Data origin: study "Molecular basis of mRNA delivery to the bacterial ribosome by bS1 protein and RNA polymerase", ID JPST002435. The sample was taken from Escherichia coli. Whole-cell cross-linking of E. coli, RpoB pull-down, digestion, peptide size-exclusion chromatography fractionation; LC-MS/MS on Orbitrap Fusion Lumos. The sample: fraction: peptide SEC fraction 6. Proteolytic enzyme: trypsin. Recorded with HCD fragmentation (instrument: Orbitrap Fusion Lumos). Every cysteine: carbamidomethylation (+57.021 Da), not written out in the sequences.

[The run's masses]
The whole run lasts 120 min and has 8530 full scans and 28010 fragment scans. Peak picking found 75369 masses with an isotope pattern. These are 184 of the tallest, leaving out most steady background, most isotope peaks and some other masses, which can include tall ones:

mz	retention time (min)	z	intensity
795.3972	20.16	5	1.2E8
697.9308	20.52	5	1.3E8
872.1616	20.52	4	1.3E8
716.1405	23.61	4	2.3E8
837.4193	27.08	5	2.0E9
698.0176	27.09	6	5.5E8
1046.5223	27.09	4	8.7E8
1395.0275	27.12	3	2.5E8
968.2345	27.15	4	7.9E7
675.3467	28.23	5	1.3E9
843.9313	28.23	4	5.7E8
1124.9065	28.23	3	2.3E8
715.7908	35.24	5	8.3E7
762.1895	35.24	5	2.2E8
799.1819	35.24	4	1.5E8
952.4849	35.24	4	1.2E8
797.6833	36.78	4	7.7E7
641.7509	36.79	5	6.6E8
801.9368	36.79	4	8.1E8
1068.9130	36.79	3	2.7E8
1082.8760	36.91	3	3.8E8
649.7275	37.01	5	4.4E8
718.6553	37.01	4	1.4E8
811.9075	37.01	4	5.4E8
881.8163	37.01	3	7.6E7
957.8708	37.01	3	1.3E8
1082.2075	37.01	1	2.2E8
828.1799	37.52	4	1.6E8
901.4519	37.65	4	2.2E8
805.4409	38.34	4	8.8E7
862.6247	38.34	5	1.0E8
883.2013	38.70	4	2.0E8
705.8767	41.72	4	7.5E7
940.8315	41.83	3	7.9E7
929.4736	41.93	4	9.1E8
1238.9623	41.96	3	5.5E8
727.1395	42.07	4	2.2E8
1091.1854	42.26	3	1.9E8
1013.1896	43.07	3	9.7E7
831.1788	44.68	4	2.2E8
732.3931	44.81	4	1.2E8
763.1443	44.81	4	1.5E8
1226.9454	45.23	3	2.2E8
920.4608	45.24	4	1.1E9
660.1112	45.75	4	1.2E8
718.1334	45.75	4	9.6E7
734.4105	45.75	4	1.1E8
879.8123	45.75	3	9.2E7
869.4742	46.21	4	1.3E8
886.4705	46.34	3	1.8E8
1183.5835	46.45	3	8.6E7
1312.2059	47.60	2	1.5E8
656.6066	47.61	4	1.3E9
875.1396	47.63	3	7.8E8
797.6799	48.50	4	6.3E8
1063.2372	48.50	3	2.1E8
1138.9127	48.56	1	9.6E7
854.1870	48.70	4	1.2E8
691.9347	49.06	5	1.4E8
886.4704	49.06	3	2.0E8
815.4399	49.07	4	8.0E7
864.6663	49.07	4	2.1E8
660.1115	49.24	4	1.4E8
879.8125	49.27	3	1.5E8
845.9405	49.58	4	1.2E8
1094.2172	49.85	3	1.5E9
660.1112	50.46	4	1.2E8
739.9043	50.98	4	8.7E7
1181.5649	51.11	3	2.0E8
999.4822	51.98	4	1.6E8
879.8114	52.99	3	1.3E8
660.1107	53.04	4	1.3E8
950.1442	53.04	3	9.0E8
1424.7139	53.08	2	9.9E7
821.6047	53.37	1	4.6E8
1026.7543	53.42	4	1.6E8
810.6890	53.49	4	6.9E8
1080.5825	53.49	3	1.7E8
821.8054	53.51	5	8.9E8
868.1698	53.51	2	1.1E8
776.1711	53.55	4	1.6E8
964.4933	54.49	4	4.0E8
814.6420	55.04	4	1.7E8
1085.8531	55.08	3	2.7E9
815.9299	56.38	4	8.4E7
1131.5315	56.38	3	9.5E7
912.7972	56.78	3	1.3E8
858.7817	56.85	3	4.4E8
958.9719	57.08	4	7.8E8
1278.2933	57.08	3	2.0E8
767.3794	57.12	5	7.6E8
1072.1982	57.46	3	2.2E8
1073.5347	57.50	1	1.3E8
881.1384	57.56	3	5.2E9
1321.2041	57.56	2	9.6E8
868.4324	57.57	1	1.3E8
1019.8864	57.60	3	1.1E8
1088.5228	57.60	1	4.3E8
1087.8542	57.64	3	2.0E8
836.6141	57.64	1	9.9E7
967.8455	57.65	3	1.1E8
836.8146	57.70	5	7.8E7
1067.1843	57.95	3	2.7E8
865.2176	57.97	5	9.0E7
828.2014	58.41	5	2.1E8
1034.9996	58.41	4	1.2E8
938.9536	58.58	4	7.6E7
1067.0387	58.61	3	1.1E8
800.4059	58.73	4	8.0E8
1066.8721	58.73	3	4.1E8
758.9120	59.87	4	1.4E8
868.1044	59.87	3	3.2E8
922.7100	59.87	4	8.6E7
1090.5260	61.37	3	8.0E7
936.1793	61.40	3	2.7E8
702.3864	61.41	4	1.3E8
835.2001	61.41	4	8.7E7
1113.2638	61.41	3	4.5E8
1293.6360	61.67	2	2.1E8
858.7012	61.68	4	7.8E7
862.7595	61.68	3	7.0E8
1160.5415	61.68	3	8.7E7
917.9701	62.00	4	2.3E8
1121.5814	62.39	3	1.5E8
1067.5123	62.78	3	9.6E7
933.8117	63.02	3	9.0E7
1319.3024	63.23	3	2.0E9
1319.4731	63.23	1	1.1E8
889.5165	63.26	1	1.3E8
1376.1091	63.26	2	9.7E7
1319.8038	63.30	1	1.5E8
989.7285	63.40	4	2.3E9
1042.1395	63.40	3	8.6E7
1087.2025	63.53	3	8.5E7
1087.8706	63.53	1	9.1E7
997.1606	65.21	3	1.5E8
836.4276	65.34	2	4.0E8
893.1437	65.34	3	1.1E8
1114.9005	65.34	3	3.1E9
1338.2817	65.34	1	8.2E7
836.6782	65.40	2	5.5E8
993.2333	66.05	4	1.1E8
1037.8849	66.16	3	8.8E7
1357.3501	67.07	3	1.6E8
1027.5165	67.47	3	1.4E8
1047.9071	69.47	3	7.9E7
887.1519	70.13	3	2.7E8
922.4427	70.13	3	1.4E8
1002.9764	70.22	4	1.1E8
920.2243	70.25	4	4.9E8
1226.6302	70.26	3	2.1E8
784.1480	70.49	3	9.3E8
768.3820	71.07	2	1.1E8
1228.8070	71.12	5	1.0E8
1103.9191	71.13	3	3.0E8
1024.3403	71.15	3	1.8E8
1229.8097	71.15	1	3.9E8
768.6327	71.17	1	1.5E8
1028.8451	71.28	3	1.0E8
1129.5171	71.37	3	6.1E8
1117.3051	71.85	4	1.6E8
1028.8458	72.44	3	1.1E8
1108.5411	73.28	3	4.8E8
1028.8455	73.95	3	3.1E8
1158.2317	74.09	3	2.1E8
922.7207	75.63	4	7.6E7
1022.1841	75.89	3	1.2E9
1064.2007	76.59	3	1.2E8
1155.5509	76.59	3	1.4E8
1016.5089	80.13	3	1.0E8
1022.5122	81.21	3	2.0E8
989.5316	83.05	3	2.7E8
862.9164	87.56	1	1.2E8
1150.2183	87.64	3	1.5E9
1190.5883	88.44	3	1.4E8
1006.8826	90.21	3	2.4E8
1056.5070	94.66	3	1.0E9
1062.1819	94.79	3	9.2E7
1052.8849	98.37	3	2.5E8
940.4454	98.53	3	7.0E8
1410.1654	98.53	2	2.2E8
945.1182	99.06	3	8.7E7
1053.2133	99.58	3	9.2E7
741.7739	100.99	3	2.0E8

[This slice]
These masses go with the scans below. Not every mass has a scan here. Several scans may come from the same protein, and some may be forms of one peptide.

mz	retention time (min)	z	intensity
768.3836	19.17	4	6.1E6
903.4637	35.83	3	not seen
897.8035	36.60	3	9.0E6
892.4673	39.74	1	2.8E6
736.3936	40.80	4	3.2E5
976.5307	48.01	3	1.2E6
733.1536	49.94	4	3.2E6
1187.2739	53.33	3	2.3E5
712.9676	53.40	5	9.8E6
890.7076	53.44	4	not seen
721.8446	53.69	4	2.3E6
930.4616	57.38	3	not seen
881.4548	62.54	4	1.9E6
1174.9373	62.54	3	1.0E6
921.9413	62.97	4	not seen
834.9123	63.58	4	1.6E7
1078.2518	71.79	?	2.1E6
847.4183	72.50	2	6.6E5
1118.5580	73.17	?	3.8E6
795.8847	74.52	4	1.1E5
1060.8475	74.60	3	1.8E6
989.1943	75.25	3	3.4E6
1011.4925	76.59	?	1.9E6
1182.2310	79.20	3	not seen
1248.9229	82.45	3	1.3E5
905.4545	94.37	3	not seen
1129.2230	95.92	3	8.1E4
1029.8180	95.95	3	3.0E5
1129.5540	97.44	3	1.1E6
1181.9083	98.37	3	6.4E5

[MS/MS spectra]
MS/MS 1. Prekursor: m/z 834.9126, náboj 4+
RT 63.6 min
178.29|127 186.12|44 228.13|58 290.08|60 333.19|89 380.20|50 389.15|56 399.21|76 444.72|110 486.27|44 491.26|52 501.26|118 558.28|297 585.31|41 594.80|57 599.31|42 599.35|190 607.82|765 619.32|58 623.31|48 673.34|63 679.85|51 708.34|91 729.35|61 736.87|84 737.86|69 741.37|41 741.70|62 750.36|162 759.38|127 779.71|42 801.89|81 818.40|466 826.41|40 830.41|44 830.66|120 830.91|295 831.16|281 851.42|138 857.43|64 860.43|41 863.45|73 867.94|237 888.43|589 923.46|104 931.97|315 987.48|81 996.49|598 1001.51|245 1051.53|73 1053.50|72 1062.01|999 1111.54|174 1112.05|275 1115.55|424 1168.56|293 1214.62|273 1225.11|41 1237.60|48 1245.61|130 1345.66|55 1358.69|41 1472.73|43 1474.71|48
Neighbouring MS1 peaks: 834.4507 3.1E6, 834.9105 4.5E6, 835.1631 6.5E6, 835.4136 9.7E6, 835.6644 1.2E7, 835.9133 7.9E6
Peak assignments:
333.19 y2 +WK
491.26 y4 +SA
619.32 y5 +Q
750.36 y6 +M
863.45 y7 +I
1051.53 y9 +ST
594.80 y10²⁺ +H
1245.61 y11 +G
623.31 y11²⁺
1358.69 y12 +L
679.85 y12²⁺
1472.73 y13 +N
736.87 y13²⁺
818.40 y14²⁺ +Y
867.94 y15²⁺ +V
931.97 y16²⁺ +Q
996.49 y17²⁺ +E
1062.01 y18²⁺ +M
708.34 y18³⁺
1111.54 y19²⁺ +V
741.37 y19³⁺
1168.56 y20²⁺ +N
1225.11 y21²⁺ +L
486.27 b4
599.35 b5 +L
759.38 b6 +C
380.20 b6²⁺
888.43 b7 +E
444.72 b7²⁺
1001.51 b8 +L
501.26 b8²⁺
1115.55 b9 +N
558.28 b9²⁺
1214.62 b10 +V
607.82 b10²⁺
1345.66 b11 +M
673.34 b11²⁺
1474.71 b12 +E
737.86 b12²⁺
801.89 b13²⁺ +Q
851.42 b14²⁺ +V
1237.60 b21²⁺
923.46 y16-NH3²⁺
987.48 y17-H2O²⁺
1053.50 y18-NH3²⁺
599.31 b10-NH3²⁺
729.35 b12-NH3²⁺
860.43 a7
830.41 precursor-H2O⁴⁺
830.66 precursor-NH3⁴⁺
228.13 int(LN)
290.08 int(CE)
389.15 int(MEQ)
741.70 y19³⁺ 13C
830.91 precursor-NH3⁴⁺ 13C
831.16 precursor-NH3⁴⁺ 13C2
1112.05 y19²⁺ 13C
Call: RLDTLCELNVMEQVYNLGHSTIMQSAWK (99%)
Protein: Carbonic anhydrase 2 (can, P61517)

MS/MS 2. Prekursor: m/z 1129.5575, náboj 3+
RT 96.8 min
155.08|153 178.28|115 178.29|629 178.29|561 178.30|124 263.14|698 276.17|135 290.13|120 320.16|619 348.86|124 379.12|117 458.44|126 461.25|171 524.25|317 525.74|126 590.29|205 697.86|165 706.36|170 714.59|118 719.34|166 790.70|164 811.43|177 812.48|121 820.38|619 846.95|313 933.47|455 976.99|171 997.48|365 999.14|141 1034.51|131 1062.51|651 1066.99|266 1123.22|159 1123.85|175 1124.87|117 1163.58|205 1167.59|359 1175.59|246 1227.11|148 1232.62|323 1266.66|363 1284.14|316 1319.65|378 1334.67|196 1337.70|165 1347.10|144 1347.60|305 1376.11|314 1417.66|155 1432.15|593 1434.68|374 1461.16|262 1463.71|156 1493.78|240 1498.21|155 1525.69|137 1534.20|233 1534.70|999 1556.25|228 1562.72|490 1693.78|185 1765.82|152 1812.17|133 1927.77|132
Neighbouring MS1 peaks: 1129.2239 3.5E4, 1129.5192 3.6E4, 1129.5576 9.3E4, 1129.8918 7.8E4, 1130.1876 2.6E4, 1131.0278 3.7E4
Peak assignments:
276.17 y2 +TR
461.25 y4 +NA
590.29 y5 +E
719.34 y6 +E
820.38 y7 +T
933.47 y8 +I
1062.51 y9 +E
1175.59 y10 +L
1232.62 y11 +G
1319.65 y12 +S
1434.68 y13 +D
1693.78 y15 +MQ
706.36 b6
997.48 b8 +QY
1167.59 b10 +GI
1266.66 b11 +V
1337.70 b12 +A
697.86 b13²⁺ +G
1493.78 b14 +V
811.43 b15²⁺ +Q
846.95 b16²⁺ +A
1227.11 b23²⁺
1417.66 y13-NH3
1123.22 precursor-H2O³⁺
Call: KMDAFIQYGIVAGVQAMQDSGLEITEENATR via the M+1 peak (90%)
Protein: 3-oxoacyl-[acyl-carrier-protein] synthase 2 (fabF, P0AAI7)

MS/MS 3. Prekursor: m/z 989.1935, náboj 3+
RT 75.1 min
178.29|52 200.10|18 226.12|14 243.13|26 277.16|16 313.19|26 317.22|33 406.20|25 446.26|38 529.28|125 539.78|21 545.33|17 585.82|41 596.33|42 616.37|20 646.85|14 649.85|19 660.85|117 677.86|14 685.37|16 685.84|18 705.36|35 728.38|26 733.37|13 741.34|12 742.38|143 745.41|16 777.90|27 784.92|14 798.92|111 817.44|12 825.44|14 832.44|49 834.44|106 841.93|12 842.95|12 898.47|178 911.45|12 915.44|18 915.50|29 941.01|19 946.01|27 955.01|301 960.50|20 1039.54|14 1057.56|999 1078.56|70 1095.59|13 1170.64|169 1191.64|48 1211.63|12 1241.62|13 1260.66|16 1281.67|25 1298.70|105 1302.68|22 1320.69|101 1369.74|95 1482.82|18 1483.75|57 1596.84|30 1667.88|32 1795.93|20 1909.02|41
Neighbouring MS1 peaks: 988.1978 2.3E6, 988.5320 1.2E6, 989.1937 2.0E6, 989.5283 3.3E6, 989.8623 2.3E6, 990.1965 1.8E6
Peak assignments:
317.22 y3 +GLK
446.26 y4 +E
545.33 y5 +V
616.37 y6 +A
745.41 y7 +E
832.44 y8 +S
960.50 y9 +Q
1057.56 y10 +P
529.28 y10²⁺
1170.64 y11 +L
585.82 y11²⁺
1298.70 y12 +Q
649.85 y12²⁺
1369.74 y13 +A
685.37 y13²⁺
1482.82 y14 +L
243.13 b2 +EL
705.36 b6
915.50 b8 +PL
1078.56 b9 +Y
539.78 b9²⁺
1191.64 b10 +L
596.33 b10²⁺
1320.69 b11 +E
660.85 b11²⁺
1483.75 b12 +Y
742.38 b12²⁺
1596.84 b13 +L
798.92 b13²⁺
1667.88 b14 +A
834.44 b14²⁺
1795.93 b15 +Q
898.47 b15²⁺
1909.02 b16 +L
955.01 b16²⁺
1260.66 b22²⁺
728.38 y7-NH3
1039.54 y10-H2O
1281.67 y12-NH3
1302.68 b11-H2O
733.37 b12-H2O²⁺
825.44 b14-H2O²⁺
946.01 b16-H2O²⁺
200.10 int(AQ)
226.12 int(PQ)
277.16 int(LY)
313.19 int(LAQ)
406.20 int(YLE)
Call: ELPDHLPLYLEYLAQLPQSEAVEGLK (98%)
Protein: Nitrate reductase molybdenum cofactor assembly chaperone NarJ (narJ, P0AF27)

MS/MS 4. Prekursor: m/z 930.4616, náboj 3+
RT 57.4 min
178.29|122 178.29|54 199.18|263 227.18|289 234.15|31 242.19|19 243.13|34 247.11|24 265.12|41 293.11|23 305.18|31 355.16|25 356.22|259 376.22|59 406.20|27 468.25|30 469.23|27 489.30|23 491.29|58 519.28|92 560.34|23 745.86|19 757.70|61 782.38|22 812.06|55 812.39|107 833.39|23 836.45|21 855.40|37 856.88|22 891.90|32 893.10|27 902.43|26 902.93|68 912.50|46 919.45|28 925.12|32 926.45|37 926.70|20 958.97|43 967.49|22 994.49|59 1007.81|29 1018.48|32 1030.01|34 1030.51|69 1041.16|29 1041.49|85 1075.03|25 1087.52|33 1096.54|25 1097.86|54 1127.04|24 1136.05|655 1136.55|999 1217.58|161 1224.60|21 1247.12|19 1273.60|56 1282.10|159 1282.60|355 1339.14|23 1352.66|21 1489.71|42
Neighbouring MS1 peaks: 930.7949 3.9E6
Peak assignments:
234.15 y2 +SK
305.18 y3 +A
376.22 y4 +A
489.30 y5 +I
560.34 y6 +A
836.45 y8 +FE
967.49 y9 +M
1096.54 y10 +E
1224.60 y11 +Q
1352.66 y12 +Q
1489.71 y13 +H
902.43 y15²⁺ +WQ
958.97 y16²⁺ +L
994.49 y17²⁺ +A
1030.01 y18²⁺ +A
1087.52 y19²⁺ +D
1136.05 y20²⁺ +P
1217.58 y21²⁺ +Y
812.06 y21³⁺
1282.10 y22²⁺ +E
227.18 b2 +LL
356.22 b3 +E
519.28 b4 +Y
1127.04 y20-H2O²⁺
1273.60 y22-NH3²⁺
902.93 b15-H2O²⁺
199.18 a2
491.29 a4
243.13 int(LE)
265.12 int(EY-CO)
293.11 int(EY)
355.16 int(PDAA)
406.20 int(LEY)
468.25 int(PDAAL)
812.39 y21³⁺ 13C
1030.51 y18²⁺ 13C
1136.55 y20²⁺ 13C
1282.60 y22²⁺ 13C
Call: LLEYPDAALWQHQQEMFEAIAASK (99%)
Protein: Nitrate reductase molybdenum cofactor assembly chaperone NarJ (narJ, P0AF27)

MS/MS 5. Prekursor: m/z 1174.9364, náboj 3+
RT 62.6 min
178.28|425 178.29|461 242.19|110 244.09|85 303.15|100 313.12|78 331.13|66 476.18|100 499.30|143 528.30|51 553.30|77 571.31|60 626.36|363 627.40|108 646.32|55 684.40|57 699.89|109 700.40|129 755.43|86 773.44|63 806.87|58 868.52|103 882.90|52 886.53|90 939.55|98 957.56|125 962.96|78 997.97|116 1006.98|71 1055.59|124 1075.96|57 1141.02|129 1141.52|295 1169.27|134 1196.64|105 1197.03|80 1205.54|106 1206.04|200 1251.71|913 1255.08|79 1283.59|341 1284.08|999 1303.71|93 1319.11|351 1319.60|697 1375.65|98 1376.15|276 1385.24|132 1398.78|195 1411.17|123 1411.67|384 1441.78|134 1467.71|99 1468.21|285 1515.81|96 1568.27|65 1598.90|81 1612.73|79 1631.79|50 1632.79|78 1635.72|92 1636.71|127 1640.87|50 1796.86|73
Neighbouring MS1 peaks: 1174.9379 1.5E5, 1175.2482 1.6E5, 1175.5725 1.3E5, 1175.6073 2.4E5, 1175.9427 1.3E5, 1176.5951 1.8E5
Peak assignments:
499.30 y4
627.40 y5 +K
1055.59 y9
528.30 y9²⁺
1251.71 y11 +PV
626.36 y11²⁺
1398.78 y12 +F
699.89 y12²⁺
1598.90 y14 +SL
1196.64 y21²⁺
1303.71 y23²⁺ +TL
1385.24 y24²⁺ +Y
1441.78 y25²⁺ +L
244.09 b2 +DQ
331.13 b3 +S
1612.73 b13
806.87 b13²⁺
1796.86 b15 +IA
962.96 b16²⁺ +Q
313.12 b3-H2O
476.18 b4-H2O
997.97 b17-NH3²⁺
1169.27 precursor-NH3³⁺
700.40 y12²⁺ 13C
Call: DQSYFLYTLSHEQIAQSLFPVGELEKPQVR (90%)
Protein: tRNA-specific 2-thiouridylase MnmA (mnmA, Q8X735)

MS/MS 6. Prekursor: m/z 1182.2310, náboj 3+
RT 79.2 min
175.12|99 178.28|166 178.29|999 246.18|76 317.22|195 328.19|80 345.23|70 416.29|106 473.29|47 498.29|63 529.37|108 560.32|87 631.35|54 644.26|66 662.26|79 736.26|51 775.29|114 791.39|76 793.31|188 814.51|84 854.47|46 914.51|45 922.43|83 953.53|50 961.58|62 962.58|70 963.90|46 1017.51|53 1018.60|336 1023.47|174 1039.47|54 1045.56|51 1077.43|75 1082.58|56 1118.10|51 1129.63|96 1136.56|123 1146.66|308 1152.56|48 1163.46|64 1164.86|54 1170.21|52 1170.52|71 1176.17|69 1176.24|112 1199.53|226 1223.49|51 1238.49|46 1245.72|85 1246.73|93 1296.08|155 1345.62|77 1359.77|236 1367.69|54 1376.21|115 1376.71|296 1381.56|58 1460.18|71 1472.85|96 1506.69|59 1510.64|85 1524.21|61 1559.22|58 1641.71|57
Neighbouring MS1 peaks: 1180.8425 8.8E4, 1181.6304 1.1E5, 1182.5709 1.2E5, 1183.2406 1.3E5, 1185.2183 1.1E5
Peak assignments:
246.18 y2 +VK
317.22 y3 +A
416.29 y4 +V
529.37 y5 +L
814.51 y8 +DAV
961.58 y9 +F
1018.60 y10 +G
1146.66 y11 +Q
1245.72 y12 +V
1359.77 y13 +N
1472.85 y14 +L
1118.10 y21²⁺
1376.71 y26²⁺
662.26 b7
793.31 b8 +M
1163.46 b12
1381.56 b14 +FA
1129.63 y11-NH3
1367.69 y26-H2O²⁺
644.26 b7-H2O
775.29 b8-H2O
1176.24 precursor-H2O³⁺
962.58 y9 13C
1246.73 y12 13C
Call: SSATAEDMPDASFAGQQ[Deamidated]ETFLNVQGFDAVLVAVK (35%); alternatively SSATAEDMPDASFAGQ[Deamidated]QETFLNVQGFDAVLVAVK (30%); alternatively SSATAEDMPDASFAGQQETFLNVQGFDAVLVAVK via the M+1 peak (25%)
Protein: Phosphoenolpyruvate synthase (ppsA, P23538)

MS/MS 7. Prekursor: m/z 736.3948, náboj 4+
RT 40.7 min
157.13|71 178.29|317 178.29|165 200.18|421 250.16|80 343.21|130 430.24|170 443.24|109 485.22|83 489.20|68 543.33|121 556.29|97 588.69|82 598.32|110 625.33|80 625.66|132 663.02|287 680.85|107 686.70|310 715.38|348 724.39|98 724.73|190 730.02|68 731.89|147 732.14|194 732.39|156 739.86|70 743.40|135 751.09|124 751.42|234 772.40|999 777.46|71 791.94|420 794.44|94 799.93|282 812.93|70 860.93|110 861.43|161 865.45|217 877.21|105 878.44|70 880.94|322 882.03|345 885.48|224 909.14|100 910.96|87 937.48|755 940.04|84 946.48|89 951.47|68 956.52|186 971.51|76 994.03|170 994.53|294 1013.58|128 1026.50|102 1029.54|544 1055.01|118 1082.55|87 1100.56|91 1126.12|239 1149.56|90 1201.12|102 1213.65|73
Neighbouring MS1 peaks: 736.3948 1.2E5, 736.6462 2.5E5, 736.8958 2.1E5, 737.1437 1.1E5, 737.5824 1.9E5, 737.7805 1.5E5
Peak assignments:
343.21 y3 +PAR
430.24 y4 +S
543.33 y5 +L
715.38 y7 +GD
772.40 y8 +G
885.48 y9 +L
443.24 y9²⁺
956.52 y10 +A
556.29 b5
880.94 b17²⁺
937.48 b18²⁺ +L
625.33 b18³⁺
994.03 b19²⁺ +L
663.02 b19³⁺
1029.54 b20²⁺ +A
686.70 b20³⁺
724.39 b21³⁺ +L
743.40 b22³⁺ +G
731.89 precursor-H2O⁴⁺
732.14 precursor-NH3⁴⁺
625.66 b18³⁺ 13C
724.73 b21³⁺ 13C
732.39 precursor-NH3⁴⁺ 13C
994.53 b19²⁺ 13C
Call: HSIAFPSPEGALREPNGLLALGGDLSPAR (90%)
Protein: Leucyl/phenylalanyl-tRNA--protein transferase (aat, Q8X5I5)

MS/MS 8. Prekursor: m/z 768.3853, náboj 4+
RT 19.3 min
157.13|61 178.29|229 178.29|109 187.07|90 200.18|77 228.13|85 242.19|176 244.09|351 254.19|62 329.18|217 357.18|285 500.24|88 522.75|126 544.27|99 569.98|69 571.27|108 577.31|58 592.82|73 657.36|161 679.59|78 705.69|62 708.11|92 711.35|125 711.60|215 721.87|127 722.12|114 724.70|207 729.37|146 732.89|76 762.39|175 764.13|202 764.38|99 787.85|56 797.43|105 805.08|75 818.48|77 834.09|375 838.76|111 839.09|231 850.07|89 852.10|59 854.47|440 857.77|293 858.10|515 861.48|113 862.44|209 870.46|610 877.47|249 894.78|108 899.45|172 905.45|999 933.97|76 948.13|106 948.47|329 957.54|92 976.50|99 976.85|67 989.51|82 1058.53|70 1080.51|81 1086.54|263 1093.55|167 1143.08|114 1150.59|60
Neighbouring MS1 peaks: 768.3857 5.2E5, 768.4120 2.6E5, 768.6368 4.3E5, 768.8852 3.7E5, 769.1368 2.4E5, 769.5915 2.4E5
Peak assignments:
592.82 y12²⁺
976.50 y20²⁺
705.69 y21³⁺ +Y
1086.54 y22²⁺ +G
724.70 y22³⁺
1143.08 y23²⁺ +I
762.39 y23³⁺
805.08 y24³⁺ +Q
834.09 y25³⁺ +S
857.77 y26³⁺ +A
905.45 y27³⁺ +E[Methyl]
721.87 y29⁴⁺ +GI
187.07 b2 +DA
244.09 b3 +G
357.18 b4 +I
500.24 b5 +E[Methyl]
571.27 b6 +A
899.45 b9 +SQI
329.18 a4
764.13 precursor-NH3⁴⁺
722.12 y29⁴⁺ 13C
764.38 precursor-NH3⁴⁺ 13C
858.10 y26³⁺ 13C
Call: DAGIE[Methyl]ASQIGYVNAHGTSTPAGDKAEAQAVK (40%)
Protein: 3-oxoacyl-[acyl-carrier-protein] synthase 2 (fabF, P0AAI7), if the peptide is right

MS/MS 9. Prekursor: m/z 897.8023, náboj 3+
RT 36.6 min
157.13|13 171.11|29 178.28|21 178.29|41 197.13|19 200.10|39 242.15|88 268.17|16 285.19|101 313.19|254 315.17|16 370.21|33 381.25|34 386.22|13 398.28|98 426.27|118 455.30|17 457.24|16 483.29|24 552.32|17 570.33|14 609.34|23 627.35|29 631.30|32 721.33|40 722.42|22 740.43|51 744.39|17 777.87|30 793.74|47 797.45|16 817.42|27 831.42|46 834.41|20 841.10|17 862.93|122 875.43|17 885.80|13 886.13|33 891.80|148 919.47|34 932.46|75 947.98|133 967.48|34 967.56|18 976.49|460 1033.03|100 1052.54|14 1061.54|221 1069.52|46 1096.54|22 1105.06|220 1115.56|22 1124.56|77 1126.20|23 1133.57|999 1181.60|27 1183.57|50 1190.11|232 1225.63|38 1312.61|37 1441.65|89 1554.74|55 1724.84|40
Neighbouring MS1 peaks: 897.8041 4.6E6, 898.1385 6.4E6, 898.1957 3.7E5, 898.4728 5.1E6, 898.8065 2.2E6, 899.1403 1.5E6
Peak assignments:
386.22 y4
631.30 y6 +MN
744.39 y7 +L
831.42 y8 +S
932.46 y9 +T
1069.52 y10 +H
1183.57 y11 +N
1312.61 y12 +E
1441.65 y13 +E
721.33 y13²⁺
1554.74 y14 +I
777.87 y14²⁺
834.41 y15²⁺ +L
1724.84 y16 +G
862.93 y16²⁺
919.47 y17²⁺ +L
947.98 y18²⁺ +G
976.49 y19²⁺ +G
1033.03 y20²⁺ +I
1061.54 y21²⁺ +G
1105.06 y22²⁺ +S
1133.57 y23²⁺ +G
1190.11 y24²⁺ +I
1225.63 y25²⁺ +A
817.42 y25³⁺
841.10 y26³⁺ +A
171.11 b2 +IG
242.15 b3 +A
313.19 b4 +A
426.27 b5 +I
483.29 b6 +G
570.33 b7 +S
627.35 b8 +G
740.43 b9 +I
797.45 b10 +G
967.56 b12 +GL
967.48 y19-H2O²⁺
1052.54 y21-H2O²⁺
1096.54 y22-NH3²⁺
1124.56 y23-H2O²⁺
1181.60 y24-NH3²⁺
552.32 b7-H2O
609.34 b8-H2O
722.42 b9-H2O
285.19 a4
398.28 a5
455.30 a6
891.80 precursor-H2O³⁺
200.10 int(GAA)
315.17 int(IGSG)
Call: IGAAIGSGIGGLGLIEENHTSLMNGGPR (99%)
Protein: 3-oxoacyl-[acyl-carrier-protein] synthase 2 (fabF, P0AAI7)

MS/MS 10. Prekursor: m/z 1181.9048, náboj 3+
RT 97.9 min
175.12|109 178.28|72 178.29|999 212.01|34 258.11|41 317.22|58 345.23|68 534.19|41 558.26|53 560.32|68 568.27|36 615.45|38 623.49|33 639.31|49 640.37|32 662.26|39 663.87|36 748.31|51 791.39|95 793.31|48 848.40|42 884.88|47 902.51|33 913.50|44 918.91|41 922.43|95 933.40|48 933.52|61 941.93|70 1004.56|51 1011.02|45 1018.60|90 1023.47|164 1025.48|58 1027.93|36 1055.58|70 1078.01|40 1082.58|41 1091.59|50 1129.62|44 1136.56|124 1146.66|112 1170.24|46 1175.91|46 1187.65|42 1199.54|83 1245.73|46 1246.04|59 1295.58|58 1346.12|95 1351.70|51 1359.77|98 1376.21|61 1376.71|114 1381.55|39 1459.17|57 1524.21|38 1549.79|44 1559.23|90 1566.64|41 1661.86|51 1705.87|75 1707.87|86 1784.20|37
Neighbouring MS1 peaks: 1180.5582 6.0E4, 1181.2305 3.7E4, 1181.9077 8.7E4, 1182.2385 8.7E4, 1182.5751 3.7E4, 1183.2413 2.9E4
Peak assignments:
317.22 y3 +AVK
1018.60 y10
1146.66 y11 +Q
1245.73 y12 +V
1359.77 y13 +N
1376.21 y26²⁺
662.26 b7
793.31 b8 +M
1566.64 b16
1129.62 y11-NH3
1175.91 precursor-H2O³⁺
1376.71 y26²⁺ 13C
Call: SSATAEDMPDASFAGQQETFLNVQGFDAVLVAVK (90%)
Protein: Phosphoenolpyruvate synthase (ppsA, P23538)

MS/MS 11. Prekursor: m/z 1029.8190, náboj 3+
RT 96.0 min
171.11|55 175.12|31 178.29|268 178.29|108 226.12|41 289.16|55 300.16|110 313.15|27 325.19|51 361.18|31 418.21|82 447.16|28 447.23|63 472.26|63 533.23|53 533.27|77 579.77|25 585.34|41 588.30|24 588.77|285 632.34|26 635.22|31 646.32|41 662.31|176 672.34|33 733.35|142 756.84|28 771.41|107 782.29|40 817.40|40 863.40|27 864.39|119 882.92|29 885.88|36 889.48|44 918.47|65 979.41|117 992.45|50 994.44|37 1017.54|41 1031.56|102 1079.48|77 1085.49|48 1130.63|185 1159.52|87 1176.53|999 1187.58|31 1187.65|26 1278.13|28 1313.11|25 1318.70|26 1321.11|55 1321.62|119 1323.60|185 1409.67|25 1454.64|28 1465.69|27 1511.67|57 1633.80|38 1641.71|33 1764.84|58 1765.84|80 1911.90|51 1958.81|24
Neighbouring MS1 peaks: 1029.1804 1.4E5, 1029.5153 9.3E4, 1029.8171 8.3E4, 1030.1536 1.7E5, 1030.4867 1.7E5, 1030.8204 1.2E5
Peak assignments:
175.12 y1 +R
289.16 y3 +GG
418.21 y4 +E
533.23 y5 +D
646.32 y6 +L
733.35 y7 +S
864.39 y8 +M
992.45 y9 +Q
1079.48 y10 +S
1176.53 y11 +P
588.77 y11²⁺
1323.60 y12 +F
662.31 y12²⁺
1454.64 y13 +M
1511.67 y14 +G
979.41 y18²⁺
1085.49 y20²⁺ +IV
1321.11 y24²⁺
171.11 b2 +GL
300.16 b3 +E
447.23 b4 +F
672.34 b6 +PQ
771.41 b7 +V
918.47 b8 +F
1031.56 b9 +I
1130.63 b10 +V
1187.65 b11 +G
1318.70 b12 +M
1633.80 b15 +EEG
1764.84 b16 +M
1911.90 b17 +F
579.77 y11-H2O²⁺
226.12 int(PQ)
313.15 int(PSQ)
325.19 int(PQV)
447.16 int(GMEE)
472.26 int(FPQV)
585.34 int(PQVFI)
1321.62 y24²⁺ 13C
1765.84 b16 13C
Call: GLEFPQVFIVGMEEGMFPSQMSLDEGGR (99%)
Protein: DNA helicase II (uvrD, P03018)

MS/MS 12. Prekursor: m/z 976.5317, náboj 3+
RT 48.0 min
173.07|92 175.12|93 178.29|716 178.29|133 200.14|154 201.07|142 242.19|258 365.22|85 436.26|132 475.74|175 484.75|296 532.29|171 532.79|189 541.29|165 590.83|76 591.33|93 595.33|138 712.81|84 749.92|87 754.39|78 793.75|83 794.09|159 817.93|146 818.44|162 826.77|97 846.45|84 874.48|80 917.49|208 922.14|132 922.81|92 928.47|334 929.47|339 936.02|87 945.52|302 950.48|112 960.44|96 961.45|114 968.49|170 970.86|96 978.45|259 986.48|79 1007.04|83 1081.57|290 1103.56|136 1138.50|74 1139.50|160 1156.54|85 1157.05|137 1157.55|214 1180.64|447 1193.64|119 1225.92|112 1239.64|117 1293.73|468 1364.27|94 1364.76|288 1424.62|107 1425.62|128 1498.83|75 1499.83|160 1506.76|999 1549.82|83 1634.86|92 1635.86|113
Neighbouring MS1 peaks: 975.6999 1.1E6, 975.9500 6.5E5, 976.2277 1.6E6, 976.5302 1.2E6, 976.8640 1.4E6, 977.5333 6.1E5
Peak assignments: no ion series assigned
Call: no confident match

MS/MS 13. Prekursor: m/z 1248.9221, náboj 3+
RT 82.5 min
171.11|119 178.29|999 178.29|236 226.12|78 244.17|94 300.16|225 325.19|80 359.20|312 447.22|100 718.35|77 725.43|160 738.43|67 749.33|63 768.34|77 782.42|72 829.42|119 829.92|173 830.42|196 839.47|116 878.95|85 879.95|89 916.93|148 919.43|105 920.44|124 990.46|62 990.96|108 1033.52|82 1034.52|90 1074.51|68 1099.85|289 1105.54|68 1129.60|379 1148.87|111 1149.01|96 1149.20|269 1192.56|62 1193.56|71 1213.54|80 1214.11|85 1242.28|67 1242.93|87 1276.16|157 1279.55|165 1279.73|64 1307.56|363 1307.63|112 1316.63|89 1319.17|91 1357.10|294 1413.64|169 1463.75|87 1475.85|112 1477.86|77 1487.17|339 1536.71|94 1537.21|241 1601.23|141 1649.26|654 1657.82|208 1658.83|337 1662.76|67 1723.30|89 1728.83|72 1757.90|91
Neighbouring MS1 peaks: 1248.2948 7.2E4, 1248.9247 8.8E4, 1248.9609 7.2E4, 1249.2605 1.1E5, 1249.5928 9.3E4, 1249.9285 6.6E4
Peak assignments:
1074.51 y9
916.93 y16²⁺
990.46 y17²⁺ +F
1149.01 y20²⁺ +EGM
1213.54 y21²⁺ +E
1307.56 y23²⁺ +GM
1357.10 y24²⁺ +V
1413.64 y25²⁺ +I
1487.17 y26²⁺ +F
1536.71 y27²⁺ +V
1649.26 y29²⁺ +PQ
1148.87 y30³⁺ +F
171.11 b2 +GL
300.16 b3 +E
447.22 b4 +F
325.19 int(PQV)
990.96 y17²⁺ 13C
1149.20 y30³⁺ 13C
1537.21 y27²⁺ 13C
Call: GLEFPQVFIVGMEEGMFPSQMSLDEGGRLEEER via the M+1 peak (90%)
Protein: DNA helicase II (uvrD, P03018)

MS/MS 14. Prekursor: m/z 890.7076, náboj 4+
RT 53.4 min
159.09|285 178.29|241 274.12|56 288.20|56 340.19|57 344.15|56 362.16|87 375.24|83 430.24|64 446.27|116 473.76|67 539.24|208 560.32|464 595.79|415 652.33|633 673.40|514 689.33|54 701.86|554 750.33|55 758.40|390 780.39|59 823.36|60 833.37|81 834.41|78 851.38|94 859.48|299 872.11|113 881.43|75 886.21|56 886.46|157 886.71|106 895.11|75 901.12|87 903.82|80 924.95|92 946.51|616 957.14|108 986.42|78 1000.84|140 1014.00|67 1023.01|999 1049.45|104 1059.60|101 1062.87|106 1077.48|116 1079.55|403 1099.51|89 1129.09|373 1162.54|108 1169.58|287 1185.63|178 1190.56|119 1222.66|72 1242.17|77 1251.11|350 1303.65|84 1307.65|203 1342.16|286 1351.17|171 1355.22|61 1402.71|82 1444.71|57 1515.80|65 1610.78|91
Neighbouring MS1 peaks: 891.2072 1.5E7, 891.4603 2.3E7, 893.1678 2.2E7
Peak assignments:
288.20 y2 +LR
375.24 y3 +S
446.27 y4 +A
560.32 y5 +N
673.40 y6 +L
859.48 y7 +W
430.24 y7²⁺
946.51 y8 +S
473.76 y8²⁺
1059.60 y9 +L
1222.66 y10 +Y
1610.78 y14
924.95 y16²⁺ +TH
1023.01 y18²⁺ +PV
1079.55 y19²⁺ +L
1129.09 y20²⁺ +V
1185.63 y21²⁺ +L
1242.17 y22²⁺ +L
1355.22 y24²⁺ +PE
903.82 y24³⁺
362.16 b3 +SHH
750.33 b6 +PYQ
851.38 b7 +T
1077.48 b9 +PE
539.24 b9²⁺
1190.56 b10 +L
595.79 b10²⁺
1303.65 b11 +L
652.33 b11²⁺
1402.71 b12 +V
701.86 b12²⁺
1515.80 b13 +L
758.40 b13²⁺
1169.58 b21²⁺
1251.11 b22²⁺ +Y
834.41 b22³⁺
1307.65 b23²⁺ +L
872.11 b23³⁺
1351.17 b24²⁺ +S
901.12 b24³⁺
1000.84 b26³⁺ +WL
1014.00 y18-H2O²⁺
344.15 b3-H2O
833.37 b7-H2O
1342.16 b24-H2O²⁺
886.21 precursor-H2O⁴⁺
886.46 precursor-NH3⁴⁺
274.12 int(SW)
340.19 int(PEL)
159.09 immonium W
886.71 precursor-NH3⁴⁺ 13C
Call: SHHPYQTPELLVLPVTHGDTDYLSWLNASLR (99%)
Protein: Divalent-cation tolerance protein CutA (cutA, P69489)

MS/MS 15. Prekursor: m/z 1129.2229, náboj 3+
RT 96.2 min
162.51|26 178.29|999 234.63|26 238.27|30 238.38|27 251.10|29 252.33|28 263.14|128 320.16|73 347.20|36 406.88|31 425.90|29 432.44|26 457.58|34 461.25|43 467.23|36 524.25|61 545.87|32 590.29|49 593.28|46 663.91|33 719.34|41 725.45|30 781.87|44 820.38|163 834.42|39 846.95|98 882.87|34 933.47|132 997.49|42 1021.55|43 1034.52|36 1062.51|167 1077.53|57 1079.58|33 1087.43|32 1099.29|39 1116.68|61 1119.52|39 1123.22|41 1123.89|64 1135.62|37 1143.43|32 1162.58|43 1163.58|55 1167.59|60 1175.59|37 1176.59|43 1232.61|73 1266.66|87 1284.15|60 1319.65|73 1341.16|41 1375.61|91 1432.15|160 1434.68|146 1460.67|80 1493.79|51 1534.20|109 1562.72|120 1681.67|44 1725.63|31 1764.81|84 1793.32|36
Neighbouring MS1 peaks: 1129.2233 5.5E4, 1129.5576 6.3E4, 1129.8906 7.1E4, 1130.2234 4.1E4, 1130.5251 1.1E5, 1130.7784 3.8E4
Peak assignments:
347.20 y3 +ATR
461.25 y4 +N
590.29 y5 +E
719.34 y6 +E
820.38 y7 +T
933.47 y8 +I
467.23 y8²⁺
1062.51 y9 +E
1175.59 y10 +L
1232.61 y11 +G
1319.65 y12 +S
1434.68 y13 +D
781.87 y14²⁺ +Q
1764.81 y16 +AM
593.28 b5
834.42 b7 +IQ
997.49 b8 +Y
1167.59 b10 +GI
1266.66 b11 +V
1493.79 b14 +AGV
846.95 b16²⁺ +QA
1077.53 b20²⁺
1162.58 b22²⁺ +GL
1123.22 precursor-H2O³⁺
1176.59 y10 13C
Call: KMDAFIQYGIVAGVQAMQDSGLEITEENATR (99%)
Protein: 3-oxoacyl-[acyl-carrier-protein] synthase 2 (fabF, P0AAI7)

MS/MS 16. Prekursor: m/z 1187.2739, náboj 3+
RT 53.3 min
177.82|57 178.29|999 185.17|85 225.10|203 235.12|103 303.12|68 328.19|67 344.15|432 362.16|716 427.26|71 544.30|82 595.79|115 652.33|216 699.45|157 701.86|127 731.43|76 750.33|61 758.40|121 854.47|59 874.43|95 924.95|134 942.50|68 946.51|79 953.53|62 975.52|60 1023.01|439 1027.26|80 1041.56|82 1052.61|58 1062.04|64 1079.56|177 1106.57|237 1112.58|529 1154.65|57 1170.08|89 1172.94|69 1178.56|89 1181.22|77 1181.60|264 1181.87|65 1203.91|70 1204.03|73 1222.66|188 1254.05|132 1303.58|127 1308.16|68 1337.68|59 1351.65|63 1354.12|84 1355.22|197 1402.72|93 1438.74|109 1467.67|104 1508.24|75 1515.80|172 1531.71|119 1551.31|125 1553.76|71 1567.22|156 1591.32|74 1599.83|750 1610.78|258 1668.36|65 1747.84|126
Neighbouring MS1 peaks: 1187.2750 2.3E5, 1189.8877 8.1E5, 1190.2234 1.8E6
Same neutral mass as scan 14, at another charge and at about the same time. Shared peaks include that scan's b13²⁺, y8, y10, y14, y16²⁺, y18²⁺, y19²⁺ and y24²⁺.
Peak assignments:
946.51 y8
1222.66 y10 +YL
1337.68 y11 +D
1438.74 y12 +T
1553.76 y13 +D
1610.78 y14 +G
1747.84 y15 +H
874.43 y15²⁺
924.95 y16²⁺ +T
1023.01 y18²⁺ +PV
1079.56 y19²⁺ +L
1355.22 y24²⁺
1551.31 y27²⁺ +YQT
1599.83 y28²⁺ +P
1668.36 y29²⁺ +H
1112.58 y29³⁺
225.10 b2 +SH
362.16 b3 +H
750.33 b6 +PYQ
595.79 b10²⁺
652.33 b11²⁺ +L
1402.72 b12 +V
701.86 b12²⁺
1515.80 b13 +L
758.40 b13²⁺
975.52 b17²⁺
1591.32 y28-NH3²⁺
344.15 b3-H2O
1181.60 precursor-NH3³⁺
235.12 int(HP)
Call: SHHPYQTPELLVLPVTHGDTDYLSWLNASLR (99%)
Protein: Divalent-cation tolerance protein CutA (cutA, P69489)

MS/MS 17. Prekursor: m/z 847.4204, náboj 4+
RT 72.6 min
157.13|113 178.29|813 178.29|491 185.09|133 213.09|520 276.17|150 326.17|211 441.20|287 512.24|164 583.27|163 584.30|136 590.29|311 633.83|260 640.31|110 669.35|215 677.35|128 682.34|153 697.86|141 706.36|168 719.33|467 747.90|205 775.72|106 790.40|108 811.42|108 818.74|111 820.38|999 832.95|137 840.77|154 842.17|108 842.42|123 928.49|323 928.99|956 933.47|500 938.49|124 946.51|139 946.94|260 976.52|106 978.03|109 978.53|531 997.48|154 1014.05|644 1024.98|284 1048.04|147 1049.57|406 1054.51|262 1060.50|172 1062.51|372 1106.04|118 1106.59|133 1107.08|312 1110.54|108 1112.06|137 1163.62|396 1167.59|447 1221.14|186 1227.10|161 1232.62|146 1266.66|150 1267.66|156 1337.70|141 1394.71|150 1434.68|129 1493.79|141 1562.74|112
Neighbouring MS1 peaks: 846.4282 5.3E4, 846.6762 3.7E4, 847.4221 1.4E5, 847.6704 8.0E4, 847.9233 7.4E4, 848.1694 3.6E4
Peak assignments:
276.17 y2 +TR
590.29 y5 +ENA
719.33 y6 +E
820.38 y7 +T
933.47 y8 +I
1062.51 y9 +E
1232.62 y11 +GL
1434.68 y13 +DS
1562.74 y14 +Q
946.94 y17²⁺ +QAM
1024.98 y19²⁺ +GV
1060.50 y20²⁺ +A
706.36 b6
997.48 b8 +QY
1054.51 b9 +G
1167.59 b10 +I
584.30 b10²⁺
1266.66 b11 +V
633.83 b11²⁺
1337.70 b12 +A
669.35 b12²⁺
1394.71 b13 +G
697.86 b13²⁺
1493.79 b14 +V
811.42 b15²⁺ +Q
1106.04 b21²⁺
1227.10 b23²⁺ +LE
1267.66 b11 13C
Call: KMDAFIQYGIVAGVQAMQDSGLEITEENATR via the M+1 peak (99%)
Protein: 3-oxoacyl-[acyl-carrier-protein] synthase 2 (fabF, P0AAI7)

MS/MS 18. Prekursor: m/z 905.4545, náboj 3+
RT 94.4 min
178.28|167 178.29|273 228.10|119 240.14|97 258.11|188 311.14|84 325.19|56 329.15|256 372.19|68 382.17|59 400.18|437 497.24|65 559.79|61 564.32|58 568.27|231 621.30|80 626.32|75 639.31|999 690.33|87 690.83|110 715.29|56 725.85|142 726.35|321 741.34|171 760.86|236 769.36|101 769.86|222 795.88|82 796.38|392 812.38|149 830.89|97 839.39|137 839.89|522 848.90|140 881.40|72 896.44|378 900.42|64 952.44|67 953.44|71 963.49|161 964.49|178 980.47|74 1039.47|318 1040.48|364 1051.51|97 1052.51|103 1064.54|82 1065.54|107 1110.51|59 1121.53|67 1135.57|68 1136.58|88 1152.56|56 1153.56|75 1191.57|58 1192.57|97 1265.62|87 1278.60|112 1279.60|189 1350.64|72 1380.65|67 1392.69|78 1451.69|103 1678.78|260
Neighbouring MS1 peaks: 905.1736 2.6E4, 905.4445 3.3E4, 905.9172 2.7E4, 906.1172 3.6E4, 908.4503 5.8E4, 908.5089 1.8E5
Peak assignments:
1136.58 y11
1265.62 y12 +E
1392.69 b12
1191.57 b23²⁺
Call: WVYKLQGSTNSQGEYSAALGAGIQW (60%); alternatively VSPDDGGSCYLWLNRGQPPAVNRR (5%)
The evidence is split between these peptides.
Protein: Autotransporter adhesin EhaG (ehaG, Q7DJ60), if the peptide is right

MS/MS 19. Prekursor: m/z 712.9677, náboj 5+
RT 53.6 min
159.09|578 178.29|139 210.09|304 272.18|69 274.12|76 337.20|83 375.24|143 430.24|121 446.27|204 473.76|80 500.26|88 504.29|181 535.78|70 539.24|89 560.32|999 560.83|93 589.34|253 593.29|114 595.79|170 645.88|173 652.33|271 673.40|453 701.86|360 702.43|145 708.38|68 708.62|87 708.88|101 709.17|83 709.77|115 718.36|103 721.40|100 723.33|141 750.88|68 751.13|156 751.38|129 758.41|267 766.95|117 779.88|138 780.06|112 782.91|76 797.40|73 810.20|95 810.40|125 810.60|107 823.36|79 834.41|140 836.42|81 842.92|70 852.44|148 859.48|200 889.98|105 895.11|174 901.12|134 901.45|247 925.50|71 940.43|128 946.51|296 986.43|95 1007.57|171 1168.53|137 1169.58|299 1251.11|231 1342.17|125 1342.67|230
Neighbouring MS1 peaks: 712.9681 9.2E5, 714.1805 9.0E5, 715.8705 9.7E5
Peak assignments:
375.24 y3 +SLR
446.27 y4 +A
560.32 y5 +N
673.40 y6 +L
337.20 y6²⁺
859.48 y7 +W
430.24 y7²⁺
946.51 y8 +S
473.76 y8²⁺
539.24 b9²⁺
595.79 b10²⁺ +L
652.33 b11²⁺ +L
701.86 b12²⁺ +V
758.41 b13²⁺ +L
1169.58 b21²⁺
780.06 b21³⁺
1251.11 b22²⁺ +Y
834.41 b22³⁺
901.12 b24³⁺ +LS
1342.17 b24-H2O²⁺
1342.67 b24-NH3²⁺
709.17 precursor-H2O⁵⁺
274.12 int(SW)
159.09 immonium W
901.45 b24³⁺ 13C
Call: SHHPYQTPELLVLPVTHGDTDYLSWLNASLR via the M+1 peak (90%)
Protein: Divalent-cation tolerance protein CutA (cutA, P69489)

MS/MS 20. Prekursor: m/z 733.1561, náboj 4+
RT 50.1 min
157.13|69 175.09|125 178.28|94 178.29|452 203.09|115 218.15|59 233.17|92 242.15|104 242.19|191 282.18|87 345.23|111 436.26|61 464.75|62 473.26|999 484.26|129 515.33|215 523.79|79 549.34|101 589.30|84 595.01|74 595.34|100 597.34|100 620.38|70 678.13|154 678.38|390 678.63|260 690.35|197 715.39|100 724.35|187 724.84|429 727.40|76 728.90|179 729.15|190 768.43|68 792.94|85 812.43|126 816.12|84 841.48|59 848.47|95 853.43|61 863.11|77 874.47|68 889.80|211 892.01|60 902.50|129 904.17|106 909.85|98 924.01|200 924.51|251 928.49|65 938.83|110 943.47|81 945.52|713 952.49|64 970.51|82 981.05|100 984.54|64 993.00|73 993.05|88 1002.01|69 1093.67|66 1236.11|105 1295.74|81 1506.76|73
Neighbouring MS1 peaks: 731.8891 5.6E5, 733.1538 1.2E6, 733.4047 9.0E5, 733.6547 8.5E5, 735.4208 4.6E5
Peak assignments:
218.15 y2 +AK
436.26 y4 +AF
549.34 y5 +I
620.38 y6 +A
848.47 y8 +NN
945.52 y9 +P
473.26 y9²⁺
523.79 y10²⁺ +T
1506.76 y14
874.47 y16²⁺ +IK
924.01 y17²⁺ +V
816.12 y23³⁺
909.85 y26³⁺ +PAL
203.09 b2 +MA
484.26 b5 +PAL
597.34 b6 +L
970.51 b10
1295.74 b13 +IVI
993.05 b19²⁺
928.49 y9-NH3
464.75 y9-NH3²⁺
952.49 b10-H2O
984.54 b19-NH3²⁺
175.09 a2
728.90 precursor-NH3⁴⁺
242.19 int(IK)
282.18 int(PAL)
729.15 precursor-NH3⁴⁺ 13C
924.51 y17²⁺ 13C
Call: MAPALLTGNTIVIKPSEFTPNNAIAFAK (99%)
Protein: Lactaldehyde dehydrogenase (aldA, P25553)

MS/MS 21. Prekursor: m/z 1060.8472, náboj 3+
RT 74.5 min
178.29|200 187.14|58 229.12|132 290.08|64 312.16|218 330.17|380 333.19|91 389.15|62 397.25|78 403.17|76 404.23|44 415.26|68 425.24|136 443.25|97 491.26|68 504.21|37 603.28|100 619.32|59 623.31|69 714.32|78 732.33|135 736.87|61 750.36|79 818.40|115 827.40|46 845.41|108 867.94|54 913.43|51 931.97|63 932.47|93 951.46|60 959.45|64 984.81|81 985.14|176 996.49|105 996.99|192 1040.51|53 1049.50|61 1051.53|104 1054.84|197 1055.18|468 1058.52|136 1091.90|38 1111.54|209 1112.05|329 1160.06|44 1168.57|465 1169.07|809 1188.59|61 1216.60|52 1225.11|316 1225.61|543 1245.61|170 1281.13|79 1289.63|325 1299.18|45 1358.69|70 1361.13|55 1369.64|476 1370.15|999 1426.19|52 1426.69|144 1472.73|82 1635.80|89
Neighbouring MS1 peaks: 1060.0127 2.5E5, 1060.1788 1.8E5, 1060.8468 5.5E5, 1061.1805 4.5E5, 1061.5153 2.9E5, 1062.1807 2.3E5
Relative to scan 1, this peptide measures about 156.10 Da lighter. Shared peaks include scan 1's y13²⁺, y14²⁺, y15²⁺, y16²⁺, y17²⁺, y19²⁺, y20²⁺ and y21²⁺. Shifted by that mass: that scan's b4 to 330.17 (b3 here), b5 to 443.25 (b4 here), b6 to 603.28 (b5 here), b7 to 732.33 (b6 here), b8 to 845.41 (b7 here).
Peak assignments:
333.19 y2 +WK
404.23 y3 +A
491.26 y4 +S
619.32 y5 +Q
750.36 y6 +M
1051.53 y9 +STI
1188.59 y10 +H
1245.61 y11 +G
623.31 y11²⁺
1358.69 y12 +L
1472.73 y13 +N
736.87 y13²⁺
1635.80 y14 +Y
818.40 y14²⁺
867.94 y15²⁺ +V
931.97 y16²⁺ +Q
996.49 y17²⁺ +E
1111.54 y19²⁺ +VM
1168.57 y20²⁺ +N
1225.11 y21²⁺ +L
1289.63 y22²⁺ +E
1369.64 y23²⁺ +C
1426.19 y24²⁺ +L
984.81 y25³⁺ +T
229.12 b2 +LD
330.17 b3 +T
443.25 b4 +L
603.28 b5 +C
732.33 b6 +E
845.41 b7 +L
959.45 b8 +N
1058.52 b9 +V
1160.06 y20-NH3²⁺
1216.60 y21-NH3²⁺
1281.13 y22-NH3²⁺
1361.13 y23-NH3²⁺
312.16 b3-H2O
425.24 b4-H2O
714.32 b6-H2O
827.40 b7-H2O
1040.51 b9-H2O
415.26 a4
1054.84 precursor-H2O³⁺
1055.18 precursor-NH3³⁺
290.08 int(CE)
389.15 int(MEQ)
403.17 int(LCE)
504.21 int(TLCE)
932.47 y16²⁺ 13C
985.14 y25³⁺ 13C
996.99 y17²⁺ 13C
1112.05 y19²⁺ 13C
1169.07 y20²⁺ 13C
1225.61 y21²⁺ 13C
1370.15 y23²⁺ 13C
1426.69 y24²⁺ 13C
Call: LDTLCELNVMEQVYNLGHSTIMQSAWK (99%)
Protein: Carbonic anhydrase 2 (can, P61517)

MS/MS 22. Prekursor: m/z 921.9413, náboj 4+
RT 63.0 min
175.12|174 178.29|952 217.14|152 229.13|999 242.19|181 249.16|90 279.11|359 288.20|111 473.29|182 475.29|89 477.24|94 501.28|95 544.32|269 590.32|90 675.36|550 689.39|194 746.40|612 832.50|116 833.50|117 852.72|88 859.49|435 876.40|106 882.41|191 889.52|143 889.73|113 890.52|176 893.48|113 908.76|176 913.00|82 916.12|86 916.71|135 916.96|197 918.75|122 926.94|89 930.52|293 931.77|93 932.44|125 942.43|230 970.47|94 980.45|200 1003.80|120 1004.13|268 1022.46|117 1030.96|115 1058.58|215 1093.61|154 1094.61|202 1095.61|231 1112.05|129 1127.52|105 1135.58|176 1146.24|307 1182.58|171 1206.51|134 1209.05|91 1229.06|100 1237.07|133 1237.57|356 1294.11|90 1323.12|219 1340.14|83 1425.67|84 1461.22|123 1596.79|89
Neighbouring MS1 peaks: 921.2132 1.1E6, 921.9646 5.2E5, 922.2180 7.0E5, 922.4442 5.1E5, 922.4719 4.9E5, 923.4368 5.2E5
Peak assignments:
175.12 y1 +R
288.20 y2 +L
473.29 y4 +NA
544.32 y5 +A
675.36 y6 +M
859.49 y8 +LA
930.52 y9 +A
501.28 y10²⁺ +A
1058.58 y11 +G
477.24 b4
590.32 b5 +L
689.39 b6 +V
893.48 b8 +GF
1030.96 b19²⁺
249.16 a2
Call: IYAELVGFGMSSDAYHMTSPPENGAGAALAMANALR via the M+1 peak (75%); alternatively IYAELVGFGMSSDAYHMTSPPEN[Deamidated]GAGAALAMANALR (10%)
Either deamidation, or the instrument picked a heavier isotope.
Protein: 3-oxoacyl-[acyl-carrier-protein] synthase 2 (fabF, P0AAI7)

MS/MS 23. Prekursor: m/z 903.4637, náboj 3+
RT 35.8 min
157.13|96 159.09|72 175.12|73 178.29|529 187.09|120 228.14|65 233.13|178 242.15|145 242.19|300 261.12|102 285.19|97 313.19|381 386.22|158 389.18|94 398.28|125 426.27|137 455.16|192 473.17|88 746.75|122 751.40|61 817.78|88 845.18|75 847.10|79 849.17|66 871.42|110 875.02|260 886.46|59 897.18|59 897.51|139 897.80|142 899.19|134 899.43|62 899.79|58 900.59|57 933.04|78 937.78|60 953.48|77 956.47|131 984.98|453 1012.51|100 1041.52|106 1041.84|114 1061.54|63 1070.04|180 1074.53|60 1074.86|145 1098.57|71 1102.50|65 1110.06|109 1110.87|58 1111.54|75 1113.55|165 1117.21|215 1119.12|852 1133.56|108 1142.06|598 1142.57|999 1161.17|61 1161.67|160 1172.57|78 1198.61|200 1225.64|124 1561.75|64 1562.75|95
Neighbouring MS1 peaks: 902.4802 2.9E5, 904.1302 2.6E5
Relative to scan 9, the neutral mass is about 16.98 Da heavier. Recurring here: scan 9's b3, b4, b5 and y4. Moved by the same mass, divided by the ion's charge: scan 9's y16²⁺ to 871.42, y18²⁺ to 956.47, y19²⁺ to 984.98, y20²⁺ to 1041.52, y21²⁺ to 1070.04.
Peak assignments:
175.12 y1 +R
386.22 y4 +GGP
871.42 y16²⁺
956.47 y18²⁺ +GL
984.98 y19²⁺ +G
1041.52 y20²⁺ +I
1070.04 y21²⁺ +G
1113.55 y22²⁺ +S
1142.06 y23²⁺ +G
1198.61 y24²⁺ +I
242.15 b3 +IGA
313.19 b4 +A
426.27 b5 +I
1110.06 y23-CH4SO²⁺
1133.56 y23-NH3²⁺
285.19 a4
398.28 a5
897.80 precursor-NH3³⁺
228.14 int(GIG)
1142.57 y23²⁺ 13C
Call: IGAAIGSGIGGLGLIEENHTSLM[Oxidation]N[Deamidated]GGPR (75%); alternatively IGAAIGSGIGGLGLIEEN[Deamidated]HTSLM[Oxidation]NGGPR (10%)
Same sequence; the site is what is uncertain.
Protein: 3-oxoacyl-[acyl-carrier-protein] synthase 2 (fabF, P0AAI7)

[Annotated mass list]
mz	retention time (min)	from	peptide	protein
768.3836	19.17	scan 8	DAGIE[Methyl]ASQIGYVNAHGTSTPAGDKAEAQAVK (only a guess)	fabF, if the peptide is right
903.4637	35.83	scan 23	IGAAIGSGIGGLGLIEENHTSLM[Oxidation]N[Deamidated]GGPR (site uncertain)	fabF
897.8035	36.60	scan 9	IGAAIGSGIGGLGLIEENHTSLMNGGPR	fabF
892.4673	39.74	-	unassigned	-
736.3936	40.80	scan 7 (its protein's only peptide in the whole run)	HSIAFPSPEGALREPNGLLALGGDLSPAR	aat (rests on one peptide)
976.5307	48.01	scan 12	unassigned	-
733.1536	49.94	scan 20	MAPALLTGNTIVIKPSEFTPNNAIAFAK	aldA
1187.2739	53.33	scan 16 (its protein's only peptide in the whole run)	SHHPYQTPELLVLPVTHGDTDYLSWLNASLR	cutA (rests on one peptide)
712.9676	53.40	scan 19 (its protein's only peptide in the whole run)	SHHPYQTPELLVLPVTHGDTDYLSWLNASLR via the M+1 peak	cutA (rests on one peptide)
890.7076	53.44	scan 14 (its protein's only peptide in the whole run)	SHHPYQTPELLVLPVTHGDTDYLSWLNASLR	cutA (rests on one peptide)
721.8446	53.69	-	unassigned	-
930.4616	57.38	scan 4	LLEYPDAALWQHQQEMFEAIAASK	narJ
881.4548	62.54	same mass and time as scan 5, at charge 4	DQSYFLYTLSHEQIAQSLFPVGELEKPQVR	mnmA
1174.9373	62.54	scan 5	DQSYFLYTLSHEQIAQSLFPVGELEKPQVR	mnmA
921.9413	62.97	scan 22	IYAELVGFGMSSDAYHMTSPPENGAGAALAMANALR via the M+1 peak (uncertain)	fabF
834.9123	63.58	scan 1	RLDTLCELNVMEQVYNLGHSTIMQSAWK	can
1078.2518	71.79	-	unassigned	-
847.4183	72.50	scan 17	KMDAFIQYGIVAGVQAMQDSGLEITEENATR via the M+1 peak	fabF
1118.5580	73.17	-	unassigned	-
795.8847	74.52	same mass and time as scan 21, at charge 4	LDTLCELNVMEQVYNLGHSTIMQSAWK	can
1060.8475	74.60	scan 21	LDTLCELNVMEQVYNLGHSTIMQSAWK	can
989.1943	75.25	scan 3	ELPDHLPLYLEYLAQLPQSEAVEGLK	narJ
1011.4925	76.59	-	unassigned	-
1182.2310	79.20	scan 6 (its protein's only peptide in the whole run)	SSATAEDMPDASFAGQQ[Deamidated]ETFLNVQGFDAVLVAVK (modification uncertain)	ppsA (rests on one peptide)
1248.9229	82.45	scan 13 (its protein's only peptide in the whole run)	GLEFPQVFIVGMEEGMFPSQMSLDEGGRLEEER via the M+1 peak	uvrD (rests on one peptide)
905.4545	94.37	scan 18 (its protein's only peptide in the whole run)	WVYKLQGSTNSQGEYSAALGAGIQW (uncertain)	ehaG, if the peptide is right (rests on one peptide)
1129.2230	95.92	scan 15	KMDAFIQYGIVAGVQAMQDSGLEITEENATR	fabF
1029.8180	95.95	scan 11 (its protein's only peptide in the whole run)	GLEFPQVFIVGMEEGMFPSQMSLDEGGR	uvrD (rests on one peptide)
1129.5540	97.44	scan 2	KMDAFIQYGIVAGVQAMQDSGLEITEENATR via the M+1 peak	fabF
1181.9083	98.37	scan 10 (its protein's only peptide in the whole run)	SSATAEDMPDASFAGQQETFLNVQGFDAVLVAVK	ppsA (rests on one peptide)

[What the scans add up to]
- Scans 1 and 21: 2 peptides of Carbonic anhydrase 2 (can, P61517). These scans cover residues 142-169 of its 220 residues.
- Scans 2, 9, 15, 17, 22 and 23: 3 peptides of 3-oxoacyl-[acyl-carrier-protein] synthase 2 (fabF, P0AAI7). These scans cover residues 70-128 and 254-289 of its 413 residues. Scan 8 may belong here too.
- Scans 3 and 4: 2 peptides of Nitrate reductase molybdenum cofactor assembly chaperone NarJ (narJ, P0AF27). These scans cover residues 10-33 and 109-134 of its 236 residues.
- Scans 11 and 13: 2 peptides of DNA helicase II (uvrD, P03018). These scans cover residues 564-596 of its 720 residues.